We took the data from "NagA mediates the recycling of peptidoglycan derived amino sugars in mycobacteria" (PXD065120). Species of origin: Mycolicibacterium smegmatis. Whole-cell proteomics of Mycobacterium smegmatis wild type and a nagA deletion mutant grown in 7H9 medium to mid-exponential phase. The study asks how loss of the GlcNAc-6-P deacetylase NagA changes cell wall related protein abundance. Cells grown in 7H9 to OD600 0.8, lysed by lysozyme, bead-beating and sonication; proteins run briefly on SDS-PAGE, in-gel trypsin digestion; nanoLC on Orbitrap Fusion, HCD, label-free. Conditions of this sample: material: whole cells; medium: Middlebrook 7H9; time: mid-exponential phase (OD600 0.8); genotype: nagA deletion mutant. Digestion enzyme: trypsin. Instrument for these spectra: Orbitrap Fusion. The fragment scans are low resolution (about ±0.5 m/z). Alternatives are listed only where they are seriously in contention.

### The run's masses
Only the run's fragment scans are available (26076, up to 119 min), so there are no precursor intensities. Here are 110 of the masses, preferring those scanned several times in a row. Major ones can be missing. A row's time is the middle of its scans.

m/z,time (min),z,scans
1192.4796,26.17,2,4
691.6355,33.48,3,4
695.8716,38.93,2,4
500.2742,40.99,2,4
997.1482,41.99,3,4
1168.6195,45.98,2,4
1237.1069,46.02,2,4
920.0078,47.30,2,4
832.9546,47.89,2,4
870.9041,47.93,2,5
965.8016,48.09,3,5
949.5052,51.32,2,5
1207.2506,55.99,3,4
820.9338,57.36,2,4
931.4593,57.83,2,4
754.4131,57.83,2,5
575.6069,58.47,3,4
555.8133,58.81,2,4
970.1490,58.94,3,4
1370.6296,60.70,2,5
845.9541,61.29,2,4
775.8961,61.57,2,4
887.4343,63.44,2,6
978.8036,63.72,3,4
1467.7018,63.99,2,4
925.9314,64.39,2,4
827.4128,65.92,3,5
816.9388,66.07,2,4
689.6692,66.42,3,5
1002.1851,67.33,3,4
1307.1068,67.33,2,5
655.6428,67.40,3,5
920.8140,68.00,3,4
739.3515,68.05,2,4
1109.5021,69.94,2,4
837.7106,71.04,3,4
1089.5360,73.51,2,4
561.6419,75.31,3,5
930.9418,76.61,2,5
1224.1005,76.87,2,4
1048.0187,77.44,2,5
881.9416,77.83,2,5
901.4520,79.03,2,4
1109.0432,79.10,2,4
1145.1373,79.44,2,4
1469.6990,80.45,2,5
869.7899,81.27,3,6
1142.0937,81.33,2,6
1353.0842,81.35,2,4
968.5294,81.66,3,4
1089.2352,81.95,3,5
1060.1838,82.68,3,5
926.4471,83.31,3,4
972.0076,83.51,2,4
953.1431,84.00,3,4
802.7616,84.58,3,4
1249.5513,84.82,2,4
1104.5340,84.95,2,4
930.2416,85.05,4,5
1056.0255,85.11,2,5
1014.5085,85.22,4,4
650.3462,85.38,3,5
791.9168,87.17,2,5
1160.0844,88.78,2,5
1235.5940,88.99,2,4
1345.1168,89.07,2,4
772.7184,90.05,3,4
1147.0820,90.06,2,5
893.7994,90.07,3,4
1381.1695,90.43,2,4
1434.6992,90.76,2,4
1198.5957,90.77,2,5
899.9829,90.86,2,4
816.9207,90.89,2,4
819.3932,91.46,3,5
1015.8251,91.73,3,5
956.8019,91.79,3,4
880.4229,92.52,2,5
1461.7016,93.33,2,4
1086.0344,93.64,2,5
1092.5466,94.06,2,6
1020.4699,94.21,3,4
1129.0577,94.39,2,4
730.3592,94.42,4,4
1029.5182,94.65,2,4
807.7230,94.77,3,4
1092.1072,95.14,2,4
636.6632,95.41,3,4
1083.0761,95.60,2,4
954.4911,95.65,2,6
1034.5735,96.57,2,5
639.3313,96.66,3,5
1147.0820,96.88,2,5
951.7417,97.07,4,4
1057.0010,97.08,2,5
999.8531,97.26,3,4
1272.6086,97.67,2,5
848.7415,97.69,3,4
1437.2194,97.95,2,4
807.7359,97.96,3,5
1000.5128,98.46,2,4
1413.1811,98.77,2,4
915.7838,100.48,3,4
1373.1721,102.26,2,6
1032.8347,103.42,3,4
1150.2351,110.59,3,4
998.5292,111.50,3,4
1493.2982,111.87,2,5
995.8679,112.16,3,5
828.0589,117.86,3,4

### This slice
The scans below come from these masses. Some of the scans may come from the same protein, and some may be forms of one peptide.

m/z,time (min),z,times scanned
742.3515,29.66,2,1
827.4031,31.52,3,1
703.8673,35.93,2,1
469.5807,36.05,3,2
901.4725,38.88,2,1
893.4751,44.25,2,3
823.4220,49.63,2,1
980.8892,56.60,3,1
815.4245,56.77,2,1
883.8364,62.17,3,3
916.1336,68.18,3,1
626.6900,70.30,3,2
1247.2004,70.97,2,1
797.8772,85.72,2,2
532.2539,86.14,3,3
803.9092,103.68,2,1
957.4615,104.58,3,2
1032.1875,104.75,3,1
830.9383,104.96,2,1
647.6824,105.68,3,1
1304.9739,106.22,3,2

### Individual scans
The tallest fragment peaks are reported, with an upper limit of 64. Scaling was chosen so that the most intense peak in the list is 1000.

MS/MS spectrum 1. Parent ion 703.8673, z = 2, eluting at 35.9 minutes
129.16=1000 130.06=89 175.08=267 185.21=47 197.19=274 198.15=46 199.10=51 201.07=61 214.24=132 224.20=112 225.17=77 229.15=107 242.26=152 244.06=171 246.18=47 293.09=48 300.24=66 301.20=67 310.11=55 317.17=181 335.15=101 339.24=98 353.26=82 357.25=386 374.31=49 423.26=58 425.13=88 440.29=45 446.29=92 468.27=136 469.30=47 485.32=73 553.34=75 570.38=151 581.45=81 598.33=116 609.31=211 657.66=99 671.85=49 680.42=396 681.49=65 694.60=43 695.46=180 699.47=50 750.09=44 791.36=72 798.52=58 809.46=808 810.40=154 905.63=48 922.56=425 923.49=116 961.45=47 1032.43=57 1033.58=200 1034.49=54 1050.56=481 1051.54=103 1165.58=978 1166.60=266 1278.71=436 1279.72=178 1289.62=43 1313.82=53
ID: KLDQIEAYEAAR
Chance of being right: 99%
Source protein: 3-isopropylmalate dehydratase small subunit (leuD, A0QUZ0)
Peak identities: y1 at 175.08, y2 at 246.18, y3 at 317.17, y4 at 446.29, y5 at 609.31, y6 at 680.42, y7 at 809.46, y8 at 922.56, y9 at 1050.56, y10 at 1165.58, y11 at 1278.71, b2 at 242.26, b3 at 357.25, b4 at 485.32, b5 at 598.33, b7 at 798.52, b8 at 961.45, y2-17 at 229.15, y3-17 at 300.24, y7-18 at 791.36, y9-17 at 1033.58, b2-18 at 224.20, b3-18 at 339.24, b4-17 at 468.27, a2 at 214.24, a5 at 570.38, a6 at 699.47, b5-17 or b10^2 at 581.45, b4-17 iso1 at 469.30, y6 iso1 at 681.49, y7 iso1 at 810.40, y8 iso1 at 923.49, y9-17 iso1 at 1034.49, y9 iso1 at 1051.54, y10 iso1 at 1166.60, y11 iso1 at 1279.72

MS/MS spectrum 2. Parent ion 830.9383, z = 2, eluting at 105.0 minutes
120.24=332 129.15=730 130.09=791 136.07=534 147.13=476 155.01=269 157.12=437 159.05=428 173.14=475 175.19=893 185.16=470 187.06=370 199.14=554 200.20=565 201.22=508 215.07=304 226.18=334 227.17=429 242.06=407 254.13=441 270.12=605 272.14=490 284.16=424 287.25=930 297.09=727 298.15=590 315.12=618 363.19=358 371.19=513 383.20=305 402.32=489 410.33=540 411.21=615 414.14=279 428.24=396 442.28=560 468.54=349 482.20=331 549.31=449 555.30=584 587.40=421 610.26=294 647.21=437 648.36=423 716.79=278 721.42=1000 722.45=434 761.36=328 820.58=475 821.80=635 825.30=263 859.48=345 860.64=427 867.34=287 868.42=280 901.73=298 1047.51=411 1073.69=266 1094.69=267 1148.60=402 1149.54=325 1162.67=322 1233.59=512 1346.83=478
ID: QWLADNLVGDFAALK
Chance of being right: 98%
Source protein: Acyl-CoA dehydrogenase IpdE1 (ipdE1, A0R4Z9)
Peak identities: y1 at 147.13, y4 at 402.32, y5 at 549.31, y7 at 721.42, y8 at 820.58, y10 at 1047.51, y11 at 1162.67, y12 at 1233.59, y13 at 1346.83, b2 at 315.12, b3 at 428.24, y1-18 at 129.15, b2-18 at 297.09, b3-18 at 410.33, b10-18 at 1094.69, a2 at 287.25, b3-17 or y8^2 at 411.21, precursor-18^2 at 821.80, imm F at 120.24, imm W at 159.05, y7 iso1 at 722.45

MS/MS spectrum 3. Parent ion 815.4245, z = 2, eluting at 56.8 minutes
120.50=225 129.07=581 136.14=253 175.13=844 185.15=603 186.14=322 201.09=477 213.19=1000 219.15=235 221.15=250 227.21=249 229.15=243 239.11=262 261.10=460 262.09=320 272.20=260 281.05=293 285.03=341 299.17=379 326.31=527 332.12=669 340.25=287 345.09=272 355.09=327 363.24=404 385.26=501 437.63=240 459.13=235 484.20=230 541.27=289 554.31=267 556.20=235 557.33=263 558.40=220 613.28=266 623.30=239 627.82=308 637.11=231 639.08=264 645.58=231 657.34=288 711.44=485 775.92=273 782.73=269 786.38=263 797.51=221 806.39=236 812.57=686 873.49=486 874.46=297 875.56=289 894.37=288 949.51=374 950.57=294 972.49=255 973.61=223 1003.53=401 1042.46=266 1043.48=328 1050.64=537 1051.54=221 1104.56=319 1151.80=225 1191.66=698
ID: MEAFTTHTGIGVPLR
Chance of being right: 99%
Source protein: 3-isopropylmalate dehydratase small subunit (leuD, A0QUZ0)
Peak identities: y1 at 175.13, y3 at 385.26, y4 at 484.20, y5 at 541.27, y7 at 711.44, y8 at 812.57, y9 at 949.51, y10 at 1050.64, y11 at 1151.80, b2 at 261.10, b3 at 332.12, b12^2 at 623.30, precursor-18^2 at 806.39, y10 iso1 at 1051.54

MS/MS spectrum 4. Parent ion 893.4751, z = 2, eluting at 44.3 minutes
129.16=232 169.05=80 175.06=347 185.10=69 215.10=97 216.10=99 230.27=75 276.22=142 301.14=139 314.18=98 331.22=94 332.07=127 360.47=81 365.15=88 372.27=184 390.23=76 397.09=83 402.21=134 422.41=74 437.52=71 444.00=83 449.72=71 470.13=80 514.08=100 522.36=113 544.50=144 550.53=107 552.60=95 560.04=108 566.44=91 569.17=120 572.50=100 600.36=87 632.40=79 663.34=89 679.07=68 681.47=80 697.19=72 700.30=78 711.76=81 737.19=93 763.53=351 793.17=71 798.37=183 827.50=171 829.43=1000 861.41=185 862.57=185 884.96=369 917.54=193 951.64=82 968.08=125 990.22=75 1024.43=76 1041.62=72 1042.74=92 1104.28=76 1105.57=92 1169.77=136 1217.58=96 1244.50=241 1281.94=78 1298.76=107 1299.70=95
Against scan 3, the neutral mass is about 156.10 Da heavier. Recurring here: scan 3's b3 and y1. Shifted by that mass: that scan's y9 to 1105.57 (y10 here).
ID: MEAFTTHTGIGVPLRR
Chance of being right: 99%
Source protein: 3-isopropylmalate dehydratase small subunit (leuD, A0QUZ0)
Peak identities: y1 at 175.06, y2 at 331.22, y10 at 1105.57, y14^2 at 763.53, b3 at 332.07, b6 at 681.47, y9-17 at 951.64, b6-18 at 663.34, b3-18 or y2-17 at 314.18, precursor-18^2 at 884.96

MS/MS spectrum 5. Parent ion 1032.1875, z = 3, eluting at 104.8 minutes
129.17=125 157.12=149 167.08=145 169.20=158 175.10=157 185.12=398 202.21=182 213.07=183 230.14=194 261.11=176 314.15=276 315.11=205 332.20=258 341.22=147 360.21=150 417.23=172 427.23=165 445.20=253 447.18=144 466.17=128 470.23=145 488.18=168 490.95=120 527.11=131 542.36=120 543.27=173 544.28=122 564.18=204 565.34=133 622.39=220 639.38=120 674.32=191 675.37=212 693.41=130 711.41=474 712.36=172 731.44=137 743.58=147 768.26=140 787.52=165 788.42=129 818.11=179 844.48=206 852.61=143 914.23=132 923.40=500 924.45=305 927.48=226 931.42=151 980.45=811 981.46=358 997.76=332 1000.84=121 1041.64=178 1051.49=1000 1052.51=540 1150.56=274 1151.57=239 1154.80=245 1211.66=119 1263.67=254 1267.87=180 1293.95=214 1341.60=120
ID: NDPSFILNLSPFDKGSVLVAGPDFGTGSSR
Chance of being right: 99%
Source protein: 3-isopropylmalate dehydratase small subunit (leuD, A0QUZ0)
Peak identities: y1 at 175.10, y6 at 564.18, y7 at 711.41, y9 at 923.40, y10 at 980.45, y10^2 at 490.95, y11 at 1051.49, y12 at 1150.56, y13 at 1263.67, y17^2 at 818.11, y20^2 at 997.76, y23^2 at 1154.80, y25^2 at 1267.87, b2 at 230.14, b6 at 674.32, b7 at 787.52, y1-18 at 157.12, y3-17 at 332.20, b2-17 at 213.07, b5-18 at 543.27, y7 iso1 at 712.36, y9 iso1 at 924.45, y10 iso1 at 981.46, y11 iso1 at 1052.51, y12 iso1 at 1151.57

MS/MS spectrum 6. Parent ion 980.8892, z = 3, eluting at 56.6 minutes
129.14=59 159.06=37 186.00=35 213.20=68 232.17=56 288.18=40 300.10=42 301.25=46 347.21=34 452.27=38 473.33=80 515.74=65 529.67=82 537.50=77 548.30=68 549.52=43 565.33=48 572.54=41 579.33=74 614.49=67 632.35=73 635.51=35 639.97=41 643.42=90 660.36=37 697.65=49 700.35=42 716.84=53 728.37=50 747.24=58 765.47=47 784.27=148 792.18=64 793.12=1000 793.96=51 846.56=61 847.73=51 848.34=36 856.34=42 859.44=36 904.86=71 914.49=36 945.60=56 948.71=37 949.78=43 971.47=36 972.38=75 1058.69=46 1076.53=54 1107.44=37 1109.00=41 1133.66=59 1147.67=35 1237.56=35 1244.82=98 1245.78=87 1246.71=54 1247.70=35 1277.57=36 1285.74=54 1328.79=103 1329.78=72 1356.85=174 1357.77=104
ID: YKRGELVVIVAGAPPGTVGSTNLIHVHR
Chance of being right: 90%
Source protein: Pyruvate kinase (pyk, I7GAS3)
Peak identities: y4 at 548.30, y9 at 1076.53, y10 at 1133.66, y15^2 at 793.12, b7 at 846.56, b8 at 945.60, b8^2 at 473.33, b9 at 1058.69, b12 at 1285.74, b13 at 1356.85, a13 at 1328.79, y5-18 or b12^2 at 643.42, y15-18^2 or y15-17^2 at 784.27, b13 iso1 at 1357.77

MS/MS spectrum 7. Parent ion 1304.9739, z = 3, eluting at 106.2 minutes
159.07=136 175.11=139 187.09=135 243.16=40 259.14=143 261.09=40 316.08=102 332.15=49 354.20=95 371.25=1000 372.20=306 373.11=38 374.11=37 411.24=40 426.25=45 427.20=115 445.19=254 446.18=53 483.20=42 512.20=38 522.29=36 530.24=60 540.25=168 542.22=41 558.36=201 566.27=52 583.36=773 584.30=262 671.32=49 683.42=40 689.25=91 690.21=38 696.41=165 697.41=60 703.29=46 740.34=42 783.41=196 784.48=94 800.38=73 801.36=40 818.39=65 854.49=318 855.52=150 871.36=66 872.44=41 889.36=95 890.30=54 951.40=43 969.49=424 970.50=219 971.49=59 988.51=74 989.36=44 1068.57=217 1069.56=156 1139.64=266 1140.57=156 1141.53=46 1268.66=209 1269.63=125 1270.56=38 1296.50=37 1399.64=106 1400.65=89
ID: LEAGAQQISAGDYGVALPVVSRDEFGDLTVAFNEMSR
Chance of being right: 90%
Source protein: Cyclase (Adenylyl-or guanylyl-)(Adenylate-or guanylate-) (MSMEI_3497, I7FER5)
Peak identities: y1 at 175.11, y4 at 522.29, y6 at 783.41, y7 at 854.49, b2 at 243.16, b4 at 371.25, b10 at 969.49, b4-17 at 354.20, b4 iso1 at 372.20, y6 iso1 at 784.48, y7 iso1 at 855.52, b10 iso1 at 970.50

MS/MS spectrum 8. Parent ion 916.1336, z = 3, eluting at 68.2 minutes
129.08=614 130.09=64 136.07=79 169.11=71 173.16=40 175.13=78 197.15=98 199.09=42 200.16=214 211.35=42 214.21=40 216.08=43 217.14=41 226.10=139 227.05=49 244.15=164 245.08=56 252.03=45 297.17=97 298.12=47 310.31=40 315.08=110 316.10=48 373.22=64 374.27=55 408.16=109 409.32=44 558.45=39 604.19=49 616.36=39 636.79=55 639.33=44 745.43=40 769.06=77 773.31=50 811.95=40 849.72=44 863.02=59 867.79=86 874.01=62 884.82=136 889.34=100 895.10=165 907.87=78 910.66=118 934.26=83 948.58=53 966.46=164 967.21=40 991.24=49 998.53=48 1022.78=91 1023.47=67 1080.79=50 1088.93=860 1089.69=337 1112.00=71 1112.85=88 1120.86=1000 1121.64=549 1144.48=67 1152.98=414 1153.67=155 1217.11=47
ID: ENAKPVIVATQM(+15.99)LESM(+15.99)IENSRPTR
Chance of being right: 90%
Source protein: Pyruvate kinase (pyk, I7GAS3)
Peak identities: y1 at 175.13, y3 at 373.22, y5 at 616.36, y16^2 at 948.58, y20^2 at 1152.98, b2 at 244.15, b3 at 315.08, b6 at 639.33, b10 at 1023.47, b2-18 at 226.10, b3-18 at 297.17, a2 at 216.08

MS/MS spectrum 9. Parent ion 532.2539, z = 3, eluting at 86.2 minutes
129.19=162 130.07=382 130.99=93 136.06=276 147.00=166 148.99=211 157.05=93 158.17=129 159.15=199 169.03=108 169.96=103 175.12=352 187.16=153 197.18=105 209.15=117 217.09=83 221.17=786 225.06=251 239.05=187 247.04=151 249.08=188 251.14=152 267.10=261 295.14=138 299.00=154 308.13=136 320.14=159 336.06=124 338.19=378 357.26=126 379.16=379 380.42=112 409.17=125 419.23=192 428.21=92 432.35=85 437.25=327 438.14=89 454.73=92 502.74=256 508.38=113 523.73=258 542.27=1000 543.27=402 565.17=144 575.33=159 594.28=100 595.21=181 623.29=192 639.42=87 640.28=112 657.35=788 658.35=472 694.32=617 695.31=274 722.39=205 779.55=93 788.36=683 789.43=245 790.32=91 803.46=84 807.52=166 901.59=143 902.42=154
ID: EHAVWALMDYGFR
Chance of being right: 99%
Source protein: 3-isopropylmalate dehydratase small subunit (leuD, A0QUZ0)
Peak identities: y1 at 175.12, y3 at 379.16, y4 at 542.27, y5 at 657.35, y6 at 788.36, b2 at 267.10, b3 at 338.19, b4 at 437.25, b5 at 623.29, b6 at 694.32, y5-17 at 640.28, b2-18 at 249.08, b3-18 at 320.14, b4-18 at 419.23, a4 at 409.17, imm Y at 136.06, imm W at 159.15, b4 iso1 at 438.14, y4 iso1 at 543.27, b6 iso1 at 695.31

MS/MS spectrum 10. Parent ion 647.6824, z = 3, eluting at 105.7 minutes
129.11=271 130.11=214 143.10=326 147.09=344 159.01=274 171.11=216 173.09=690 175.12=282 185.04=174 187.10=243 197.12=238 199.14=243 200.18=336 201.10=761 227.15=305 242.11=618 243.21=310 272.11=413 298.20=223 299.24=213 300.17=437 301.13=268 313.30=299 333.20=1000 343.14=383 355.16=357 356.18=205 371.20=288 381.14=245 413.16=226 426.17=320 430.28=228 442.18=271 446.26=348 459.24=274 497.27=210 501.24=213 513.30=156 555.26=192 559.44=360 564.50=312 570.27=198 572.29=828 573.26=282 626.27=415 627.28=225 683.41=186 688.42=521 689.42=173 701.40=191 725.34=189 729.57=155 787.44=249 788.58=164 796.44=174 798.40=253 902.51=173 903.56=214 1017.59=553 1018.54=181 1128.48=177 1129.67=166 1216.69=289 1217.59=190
ID: AGLLAAEVAQDDVELLWK
Chance of being right: 99%
Source protein: 3-isopropylmalate dehydratase small subunit (leuD, A0QUZ0)
Peak identities: y1 at 147.09, y2 at 333.20, y3 at 446.26, y4 at 559.44, y5 at 688.42, y6 at 787.44, y7 at 902.51, y8 at 1017.59, y10 at 1216.69, b3 at 242.11, b4 at 355.16, b5 at 426.17, b6 at 497.27, b7 at 626.27, b8 at 725.34, b9 at 796.44, b2 or y1-18 at 129.11, imm W at 159.01, y5 iso1 at 689.42, y6 iso1 at 788.58, y8 iso1 at 1018.54, y10 iso1 at 1217.59

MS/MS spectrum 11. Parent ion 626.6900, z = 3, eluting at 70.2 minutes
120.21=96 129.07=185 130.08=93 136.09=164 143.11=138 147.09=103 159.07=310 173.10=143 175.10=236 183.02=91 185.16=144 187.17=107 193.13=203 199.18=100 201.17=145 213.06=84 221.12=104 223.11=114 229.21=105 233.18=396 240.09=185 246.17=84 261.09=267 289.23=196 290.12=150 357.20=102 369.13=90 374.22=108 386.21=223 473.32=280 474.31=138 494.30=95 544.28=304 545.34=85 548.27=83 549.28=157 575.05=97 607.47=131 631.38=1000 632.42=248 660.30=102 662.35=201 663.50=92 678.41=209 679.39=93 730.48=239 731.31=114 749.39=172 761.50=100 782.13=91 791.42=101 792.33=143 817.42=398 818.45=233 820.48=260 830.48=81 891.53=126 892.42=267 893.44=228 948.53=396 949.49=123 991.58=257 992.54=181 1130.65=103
ID: ATLAHLAAAAGLSVSAVQAR
Chance of being right: 99%
Source protein: Leucine-responsive regulatory protein (MSMEG_1763, A0QT97)
Peak identities: y1 at 175.10, y2 at 246.17, y3 at 374.22, y4 at 473.32, y5 at 544.28, y6 at 631.38, y7 at 730.48, y8 at 817.42, y16^2 at 761.50, b2 at 173.10, b4 at 357.20, b6 at 607.47, b7 at 678.41, b8 at 749.39, b9 at 820.48, b10 at 891.53, b11 at 948.53, b13^2 at 575.05, b13-18 at 1130.65, b5 or y10^2 at 494.30, y5 iso1 at 545.34, y6 iso1 at 632.42, b7 iso1 at 679.39, y7 iso1 at 731.31, y8 iso1 at 818.45, b11 iso1 at 949.49

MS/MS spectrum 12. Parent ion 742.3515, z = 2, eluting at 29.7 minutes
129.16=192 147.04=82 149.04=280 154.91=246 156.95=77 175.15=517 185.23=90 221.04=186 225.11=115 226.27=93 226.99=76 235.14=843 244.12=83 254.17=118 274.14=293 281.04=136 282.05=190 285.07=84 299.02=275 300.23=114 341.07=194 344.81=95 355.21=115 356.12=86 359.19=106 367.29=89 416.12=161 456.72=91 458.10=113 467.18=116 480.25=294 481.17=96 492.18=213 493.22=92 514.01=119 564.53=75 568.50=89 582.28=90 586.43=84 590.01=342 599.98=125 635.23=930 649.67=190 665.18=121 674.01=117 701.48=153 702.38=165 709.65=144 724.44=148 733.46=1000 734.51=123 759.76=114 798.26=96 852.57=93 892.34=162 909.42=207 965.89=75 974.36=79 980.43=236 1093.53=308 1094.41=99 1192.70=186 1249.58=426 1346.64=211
ID: HPGVLAGSASDMADR
Chance of being right: 99%
Source protein: Luciferase-like domain-containing protein (MSMEG_5592, A0R3T9)
Peak identities: y1 at 175.15, y4 at 492.18, y9 at 909.42, y10 at 980.43, y11 at 1093.53, y12 at 1192.70, y13 at 1249.58, y14 at 1346.64, y14^2 at 674.01, b2 at 235.14, y9-17 at 892.34, b3-18 at 274.14, b8-18 at 701.48, b11-18 at 974.36, precursor-18^2 at 733.46, y4 iso1 at 493.22, y11 iso1 at 1094.41

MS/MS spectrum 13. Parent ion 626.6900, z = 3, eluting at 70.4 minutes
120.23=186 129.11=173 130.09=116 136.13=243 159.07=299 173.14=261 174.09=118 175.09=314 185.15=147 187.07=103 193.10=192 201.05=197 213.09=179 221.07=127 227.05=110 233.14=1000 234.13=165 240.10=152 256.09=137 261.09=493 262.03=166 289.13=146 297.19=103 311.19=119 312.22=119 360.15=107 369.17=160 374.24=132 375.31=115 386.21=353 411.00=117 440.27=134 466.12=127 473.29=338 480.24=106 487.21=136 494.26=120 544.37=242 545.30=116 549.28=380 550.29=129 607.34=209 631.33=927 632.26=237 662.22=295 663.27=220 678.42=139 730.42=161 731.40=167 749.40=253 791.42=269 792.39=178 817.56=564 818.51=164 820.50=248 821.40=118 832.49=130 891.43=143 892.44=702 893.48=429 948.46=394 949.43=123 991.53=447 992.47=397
The same precursor as scan 11 and at about the same time. Shared peaks include scan 11's b10, b11, y1, y3, y4, y5, y6 and y7.
ID: ATLAHLAAAAGLSVSAVQAR
Chance of being right: 99%
Source protein: Leucine-responsive regulatory protein (MSMEG_1763, A0QT97)
Peak identities: y1 at 175.09, y3 at 374.24, y4 at 473.29, y5 at 544.37, y6 at 631.33, y7 at 730.42, b2 at 173.14, b6 at 607.34, b7 at 678.42, b8 at 749.40, b9 at 820.50, b9^2 at 411.00, b10 at 891.43, b11 at 948.46, b8-18 at 731.40, b5 or y10^2 at 494.26, y5 iso1 at 545.30, y6 iso1 at 632.26, b9 iso1 at 821.40, b11 iso1 at 949.43

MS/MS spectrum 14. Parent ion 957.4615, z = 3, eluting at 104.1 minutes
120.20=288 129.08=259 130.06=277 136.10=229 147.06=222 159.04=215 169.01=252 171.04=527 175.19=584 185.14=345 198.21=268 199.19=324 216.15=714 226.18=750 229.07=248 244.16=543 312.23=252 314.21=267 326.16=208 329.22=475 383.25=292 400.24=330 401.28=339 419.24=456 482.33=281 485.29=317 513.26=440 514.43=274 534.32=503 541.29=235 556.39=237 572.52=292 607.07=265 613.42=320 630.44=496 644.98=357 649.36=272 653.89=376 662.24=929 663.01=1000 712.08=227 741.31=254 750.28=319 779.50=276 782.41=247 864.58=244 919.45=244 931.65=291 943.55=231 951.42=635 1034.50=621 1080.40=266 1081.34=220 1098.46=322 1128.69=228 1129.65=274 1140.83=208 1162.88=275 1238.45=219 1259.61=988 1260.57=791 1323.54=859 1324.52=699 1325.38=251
ID: SQLALTWGTETFIVPQM(+15.99)SNTDDMIR
Chance of being right: 99%
Source protein: Pyruvate kinase (pyk, I7GAS3)
Peak identities: y1 at 175.19, y3 at 419.24, y4 at 534.32, y5 at 649.36, y6 at 750.28, y8 at 951.42, y9 at 1098.46, y11 at 1323.54, y12^2 at 712.08, b2 at 216.15, b3 at 329.22, b4 at 400.24, b5 at 513.26, y3-18 at 401.28, y9-18 at 1080.40, b3-17 at 312.23, b4-17 at 383.25, b7-18 at 782.41, imm F at 120.20, imm W at 159.04, y9-18 iso1 at 1081.34, y11 iso1 at 1324.52

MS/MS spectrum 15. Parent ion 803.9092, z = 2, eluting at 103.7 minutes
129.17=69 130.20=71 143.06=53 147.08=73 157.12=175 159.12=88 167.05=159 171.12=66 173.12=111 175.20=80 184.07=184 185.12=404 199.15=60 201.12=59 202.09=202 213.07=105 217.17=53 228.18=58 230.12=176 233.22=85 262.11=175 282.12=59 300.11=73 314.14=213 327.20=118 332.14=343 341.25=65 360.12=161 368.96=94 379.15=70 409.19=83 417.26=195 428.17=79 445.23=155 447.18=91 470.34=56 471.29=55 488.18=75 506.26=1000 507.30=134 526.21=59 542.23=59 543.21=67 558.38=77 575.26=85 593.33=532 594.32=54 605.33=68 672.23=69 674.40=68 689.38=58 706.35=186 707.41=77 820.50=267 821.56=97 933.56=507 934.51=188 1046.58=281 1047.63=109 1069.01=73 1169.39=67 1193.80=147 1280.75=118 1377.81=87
ID: NDPSFILNLSPFDK
Chance of being right: 99%
Source protein: 3-isopropylmalate dehydratase small subunit (leuD, A0QUZ0)
Peak identities: y1 at 147.08, y2 at 262.11, y3 at 409.19, y4 at 506.26, y5 at 593.33, y6 at 706.35, y7 at 820.50, y8 at 933.56, y9 at 1046.58, y10 at 1193.80, y11 at 1280.75, y12 at 1377.81, b2 at 230.12, b3 at 327.20, b6 at 674.40, y1-18 at 129.17, y1-17 at 130.20, y5-18 at 575.26, b2-17 at 213.07, b5-18 at 543.21, a2 at 202.09, y4 iso1 at 507.30, y5 iso1 at 594.32, y6 iso1 at 707.41, y7 iso1 at 821.56, y8 iso1 at 934.51, y9 iso1 at 1047.63

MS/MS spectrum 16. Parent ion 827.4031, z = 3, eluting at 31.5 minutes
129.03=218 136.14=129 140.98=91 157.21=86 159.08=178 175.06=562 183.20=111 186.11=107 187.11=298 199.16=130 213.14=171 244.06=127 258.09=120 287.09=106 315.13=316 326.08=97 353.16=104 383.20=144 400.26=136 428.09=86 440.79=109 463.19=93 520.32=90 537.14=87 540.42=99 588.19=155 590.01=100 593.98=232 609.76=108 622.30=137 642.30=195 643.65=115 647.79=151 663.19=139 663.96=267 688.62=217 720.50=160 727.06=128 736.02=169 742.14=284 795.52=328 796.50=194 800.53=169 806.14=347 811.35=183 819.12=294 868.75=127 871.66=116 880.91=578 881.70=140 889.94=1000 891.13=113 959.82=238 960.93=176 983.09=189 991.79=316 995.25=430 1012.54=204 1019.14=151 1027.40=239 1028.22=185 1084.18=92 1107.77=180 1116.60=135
ID: GEAGIAGM(+15.99)PPEQAGPLREDEQRR
Chance of being right: 90%
Source protein: LmbE family protein (MSMEI_2000, I7G5K5)
Peak identities: y1 at 175.06, y4 at 588.19, y11^2 at 663.96, y17^2 at 991.79, y18^2 at 1027.40, b2 at 187.11, b3 at 258.09, b4 at 315.13, b5 at 428.09, b9 at 800.53, a2 at 159.08

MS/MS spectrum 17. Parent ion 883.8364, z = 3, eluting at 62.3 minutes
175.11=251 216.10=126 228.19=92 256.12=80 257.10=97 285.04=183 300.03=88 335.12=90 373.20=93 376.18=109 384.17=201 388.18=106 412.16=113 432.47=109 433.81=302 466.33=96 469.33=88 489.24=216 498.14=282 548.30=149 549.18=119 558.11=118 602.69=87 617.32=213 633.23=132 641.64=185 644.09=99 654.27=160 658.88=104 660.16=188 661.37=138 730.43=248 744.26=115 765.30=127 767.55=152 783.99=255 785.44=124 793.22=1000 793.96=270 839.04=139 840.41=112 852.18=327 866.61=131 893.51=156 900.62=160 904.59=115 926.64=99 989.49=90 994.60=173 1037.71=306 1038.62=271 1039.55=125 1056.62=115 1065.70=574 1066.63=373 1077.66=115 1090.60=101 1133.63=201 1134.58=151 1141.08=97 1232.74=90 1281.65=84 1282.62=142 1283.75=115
Against scan 6, the neutral mass is about 291.16 Da lighter. The peaks in common include scan 6's y4, y10 and y15^2. Moved by the same mass: scan 6's b9 to 767.55 (b7 here), b12 to 994.60 (b10 here), b13 to 1065.70 (b11 here).
ID: RGELVVIVAGAPPGTVGSTNLIHVHR
Chance of being right: 99%
Source protein: Pyruvate kinase (pyk, I7GAS3)
Peak identities: y1 at 175.11, y4 at 548.30, y5 at 661.37, y8 at 989.49, y10 at 1133.63, y11 at 1232.74, y14^2 at 744.26, y15^2 at 793.22, b7 at 767.55, b7^2 at 384.17, b8 at 866.61, b8^2 at 433.81, b9^2 at 469.33, b10 at 994.60, b11 at 1065.70, b14^2 at 658.88, a11 at 1037.71, b11 iso1 at 1066.63, y10 iso1 at 1134.58

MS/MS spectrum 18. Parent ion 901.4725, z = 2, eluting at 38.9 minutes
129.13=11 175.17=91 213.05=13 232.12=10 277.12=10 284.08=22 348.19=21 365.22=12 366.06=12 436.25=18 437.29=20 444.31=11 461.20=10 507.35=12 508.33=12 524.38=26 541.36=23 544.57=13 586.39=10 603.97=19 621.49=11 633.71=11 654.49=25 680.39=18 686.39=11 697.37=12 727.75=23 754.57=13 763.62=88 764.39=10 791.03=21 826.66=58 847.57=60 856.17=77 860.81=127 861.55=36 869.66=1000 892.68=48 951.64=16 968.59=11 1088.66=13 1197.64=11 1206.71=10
Relative to scan 4, the neutral mass is about 15.99 Da heavier. Recurring here: scan 4's y1 and y14^2. Shifted by that mass: that scan's b3 to 348.19.
ID: M(+15.99)EAFTTHTGIGVPLRR
Chance of being right: 99%
Source protein: 3-isopropylmalate dehydratase small subunit (leuD, A0QUZ0)
Peak identities: y1 at 175.17, y4 at 541.36, y12^2 at 654.49, y14^2 at 763.62, b3 at 348.19, y4-17 at 524.38, precursor-18^2 at 892.68

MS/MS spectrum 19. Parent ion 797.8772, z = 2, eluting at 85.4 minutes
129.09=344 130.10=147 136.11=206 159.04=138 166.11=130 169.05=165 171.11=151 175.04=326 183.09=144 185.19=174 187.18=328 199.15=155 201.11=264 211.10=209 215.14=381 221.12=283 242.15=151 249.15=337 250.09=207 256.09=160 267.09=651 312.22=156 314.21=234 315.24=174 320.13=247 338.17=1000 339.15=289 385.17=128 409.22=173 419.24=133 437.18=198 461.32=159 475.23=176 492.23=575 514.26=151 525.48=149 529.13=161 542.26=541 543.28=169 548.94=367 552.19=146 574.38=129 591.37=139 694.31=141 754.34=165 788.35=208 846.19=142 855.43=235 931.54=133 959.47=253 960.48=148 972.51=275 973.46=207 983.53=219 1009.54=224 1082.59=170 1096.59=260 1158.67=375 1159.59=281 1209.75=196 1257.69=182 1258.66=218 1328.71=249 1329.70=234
Same neutral mass as scan 9, in a different charge state. Shared peaks include scan 9's b2, b3, b4, b6, y1, y4 and y6.
ID: EHAVWALMDYGFR
Chance of being right: 99%
Source protein: 3-isopropylmalate dehydratase small subunit (leuD, A0QUZ0)
Peak identities: y1 at 175.04, y4 at 542.26, y6 at 788.35, y8 at 972.51, y9 at 1158.67, y10 at 1257.69, y11 at 1328.71, b2 at 267.09, b3 at 338.17, b4 at 437.18, b6 at 694.31, b2-18 at 249.15, b3-18 at 320.13, b4-18 at 419.24, a4 at 409.22, imm Y at 136.11, imm W at 159.04, y4 iso1 at 543.28, y8 iso1 at 973.46, y9 iso1 at 1159.59, y11 iso1 at 1329.70

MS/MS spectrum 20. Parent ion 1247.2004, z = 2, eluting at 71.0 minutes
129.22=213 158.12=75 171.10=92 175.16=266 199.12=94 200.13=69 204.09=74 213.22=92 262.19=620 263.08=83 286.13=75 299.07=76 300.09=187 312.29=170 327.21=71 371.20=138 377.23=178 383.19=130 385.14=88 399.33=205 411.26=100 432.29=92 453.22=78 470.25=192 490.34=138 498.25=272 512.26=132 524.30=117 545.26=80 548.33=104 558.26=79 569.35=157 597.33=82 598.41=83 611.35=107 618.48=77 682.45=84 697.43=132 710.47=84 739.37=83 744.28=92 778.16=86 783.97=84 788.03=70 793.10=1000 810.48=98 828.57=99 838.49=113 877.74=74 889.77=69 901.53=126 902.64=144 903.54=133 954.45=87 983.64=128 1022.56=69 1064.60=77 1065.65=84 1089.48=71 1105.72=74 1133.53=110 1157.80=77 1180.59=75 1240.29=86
Against scan 17, this peptide measures about 156.10 Da lighter. Shared peaks include scan 17's y1, y4, y10 and y15^2. Moved by the same mass: scan 17's b7 to 611.35 (b6 here), b8 to 710.47 (b7 here), b10 to 838.49 (b9 here).
ID: GELVVIVAGAPPGTVGSTNLIHVHR
Chance of being right: 99%
Source protein: Pyruvate kinase (pyk, I7GAS3)
Peak identities: y1 at 175.16, y2 at 312.29, y3 at 411.26, y4 at 548.33, y10 at 1133.53, y15^2 at 793.10, y16^2 at 828.57, b3 at 300.09, b4 at 399.33, b5 at 498.25, b6 at 611.35, b7 at 710.47, b9 at 838.49, y1-17 at 158.12, a4 at 371.20, a5 at 470.25, a7 at 682.45, a9 at 810.48

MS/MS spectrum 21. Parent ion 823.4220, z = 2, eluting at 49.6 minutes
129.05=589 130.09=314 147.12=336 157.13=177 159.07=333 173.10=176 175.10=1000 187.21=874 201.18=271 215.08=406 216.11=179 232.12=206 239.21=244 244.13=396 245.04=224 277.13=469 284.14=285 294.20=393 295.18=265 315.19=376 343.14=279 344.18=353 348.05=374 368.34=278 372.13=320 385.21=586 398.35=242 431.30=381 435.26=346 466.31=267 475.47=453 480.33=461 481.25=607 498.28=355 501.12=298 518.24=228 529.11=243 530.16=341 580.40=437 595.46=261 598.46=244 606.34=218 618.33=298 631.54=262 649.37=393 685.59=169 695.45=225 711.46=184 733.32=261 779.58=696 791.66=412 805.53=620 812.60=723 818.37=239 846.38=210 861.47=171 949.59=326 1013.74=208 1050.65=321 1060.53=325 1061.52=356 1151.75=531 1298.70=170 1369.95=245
Compared with scan 3, this peptide measures about 16.00 Da heavier. Shared peaks include scan 3's y1, y3, y7, y8, y9, y10 and y11. Moved by the same mass, divided by the ion's charge: that scan's b2 to 277.13, b3 to 348.05, b12^2 to 631.54.
ID: M(+15.99)EAFTTHTGIGVPLR
Chance of being right: 99%
Source protein: 3-isopropylmalate dehydratase small subunit (leuD, A0QUZ0)
Peak identities: y1 at 175.10, y3 at 385.21, y7 at 711.46, y8 at 812.60, y9 at 949.59, y9^2 at 475.47, y10 at 1050.65, y11 at 1151.75, y12 at 1298.70, y13 at 1369.95, y13^2 at 685.59, b2 at 277.13, b3 at 348.05, b12^2 at 631.54, y1-18 at 157.13, y3-17 at 368.34, y4-18 or y9-18^2 at 466.31

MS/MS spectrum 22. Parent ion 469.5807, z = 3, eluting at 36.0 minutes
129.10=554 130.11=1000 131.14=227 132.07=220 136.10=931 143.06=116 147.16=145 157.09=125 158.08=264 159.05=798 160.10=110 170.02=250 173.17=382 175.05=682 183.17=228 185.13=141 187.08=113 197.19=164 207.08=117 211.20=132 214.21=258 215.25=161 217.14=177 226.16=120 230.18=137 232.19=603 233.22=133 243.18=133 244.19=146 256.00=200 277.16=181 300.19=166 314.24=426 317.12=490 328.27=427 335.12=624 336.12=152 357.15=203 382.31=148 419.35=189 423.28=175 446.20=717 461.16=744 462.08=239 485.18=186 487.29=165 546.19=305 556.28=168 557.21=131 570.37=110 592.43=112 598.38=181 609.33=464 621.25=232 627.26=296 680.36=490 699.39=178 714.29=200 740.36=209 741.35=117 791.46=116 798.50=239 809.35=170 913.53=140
Same neutral mass as scan 1, at another charge and at about the same time. Shared peaks include scan 1's b5, b7, y1, y3, y4, y5, y6 and y7.
ID: KLDQIEAYEAAR
Chance of being right: 99%
Source protein: 3-isopropylmalate dehydratase small subunit (leuD, A0QUZ0)
Peak identities: y1 at 175.05, y3 at 317.12, y3^2 at 159.05, y4 at 446.20, y5 at 609.33, y6 at 680.36, y7 at 809.35, b3 at 357.15, b4 at 485.18, b4^2 at 243.18, b5 at 598.38, b7 at 798.50, b9^2 at 546.19, y1-18 at 157.09, y1-17 at 158.08, a2 at 214.21, a5 at 570.37, imm Y at 136.10

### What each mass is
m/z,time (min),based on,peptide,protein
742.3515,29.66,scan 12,HPGVLAGSASDMADR,Luciferase-like domain-containing protein (A0R3T9)
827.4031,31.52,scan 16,GEAGIAGM(+15.99)PPEQAGPLREDEQRR,LmbE family protein (I7G5K5)
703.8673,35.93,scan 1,KLDQIEAYEAAR,leuD
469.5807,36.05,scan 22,KLDQIEAYEAAR,leuD
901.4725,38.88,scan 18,M(+15.99)EAFTTHTGIGVPLRR,leuD
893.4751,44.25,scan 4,MEAFTTHTGIGVPLRR,leuD
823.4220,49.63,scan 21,M(+15.99)EAFTTHTGIGVPLR,leuD
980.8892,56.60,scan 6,YKRGELVVIVAGAPPGTVGSTNLIHVHR,pyk
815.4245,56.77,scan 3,MEAFTTHTGIGVPLR,leuD
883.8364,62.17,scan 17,RGELVVIVAGAPPGTVGSTNLIHVHR,pyk
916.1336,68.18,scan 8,ENAKPVIVATQM(+15.99)LESM(+15.99)IENSRPTR,pyk
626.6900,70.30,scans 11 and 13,ATLAHLAAAAGLSVSAVQAR,Leucine-responsive regulatory protein (A0QT97)
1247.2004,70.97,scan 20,GELVVIVAGAPPGTVGSTNLIHVHR,pyk
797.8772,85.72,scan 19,EHAVWALMDYGFR,leuD
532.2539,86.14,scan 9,EHAVWALMDYGFR,leuD
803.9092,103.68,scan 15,NDPSFILNLSPFDK,leuD
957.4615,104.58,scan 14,SQLALTWGTETFIVPQM(+15.99)SNTDDMIR,pyk
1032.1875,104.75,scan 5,NDPSFILNLSPFDKGSVLVAGPDFGTGSSR,leuD
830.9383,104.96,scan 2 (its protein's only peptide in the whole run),QWLADNLVGDFAALK,ipdE1 (rests on one peptide)
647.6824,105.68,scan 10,AGLLAAEVAQDDVELLWK,leuD
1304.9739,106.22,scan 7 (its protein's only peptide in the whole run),LEAGAQQISAGDYGVALPVVSRDEFGDLTVAFNEMSR,Cyclase (Adenylyl-or guanylyl-)(Adenylate-or guanylate-) (I7FER5) (rests on one peptide)

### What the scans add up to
- Scans 1, 3, 4, 5, 9, 10, 15, 18, 19, 21 and 22: 7 peptides of 3-isopropylmalate dehydratase small subunit (leuD, A0QUZ0). These scans cover residues 1-16, 48-90, 108-125 and 176-187 of its 197 residues.
- Scans 6, 8, 14, 17 and 20: 5 peptides of Pyruvate kinase (pyk, I7GAS3). These scans cover residues 267-290, 403-427 and 439-466 of its 472 residues.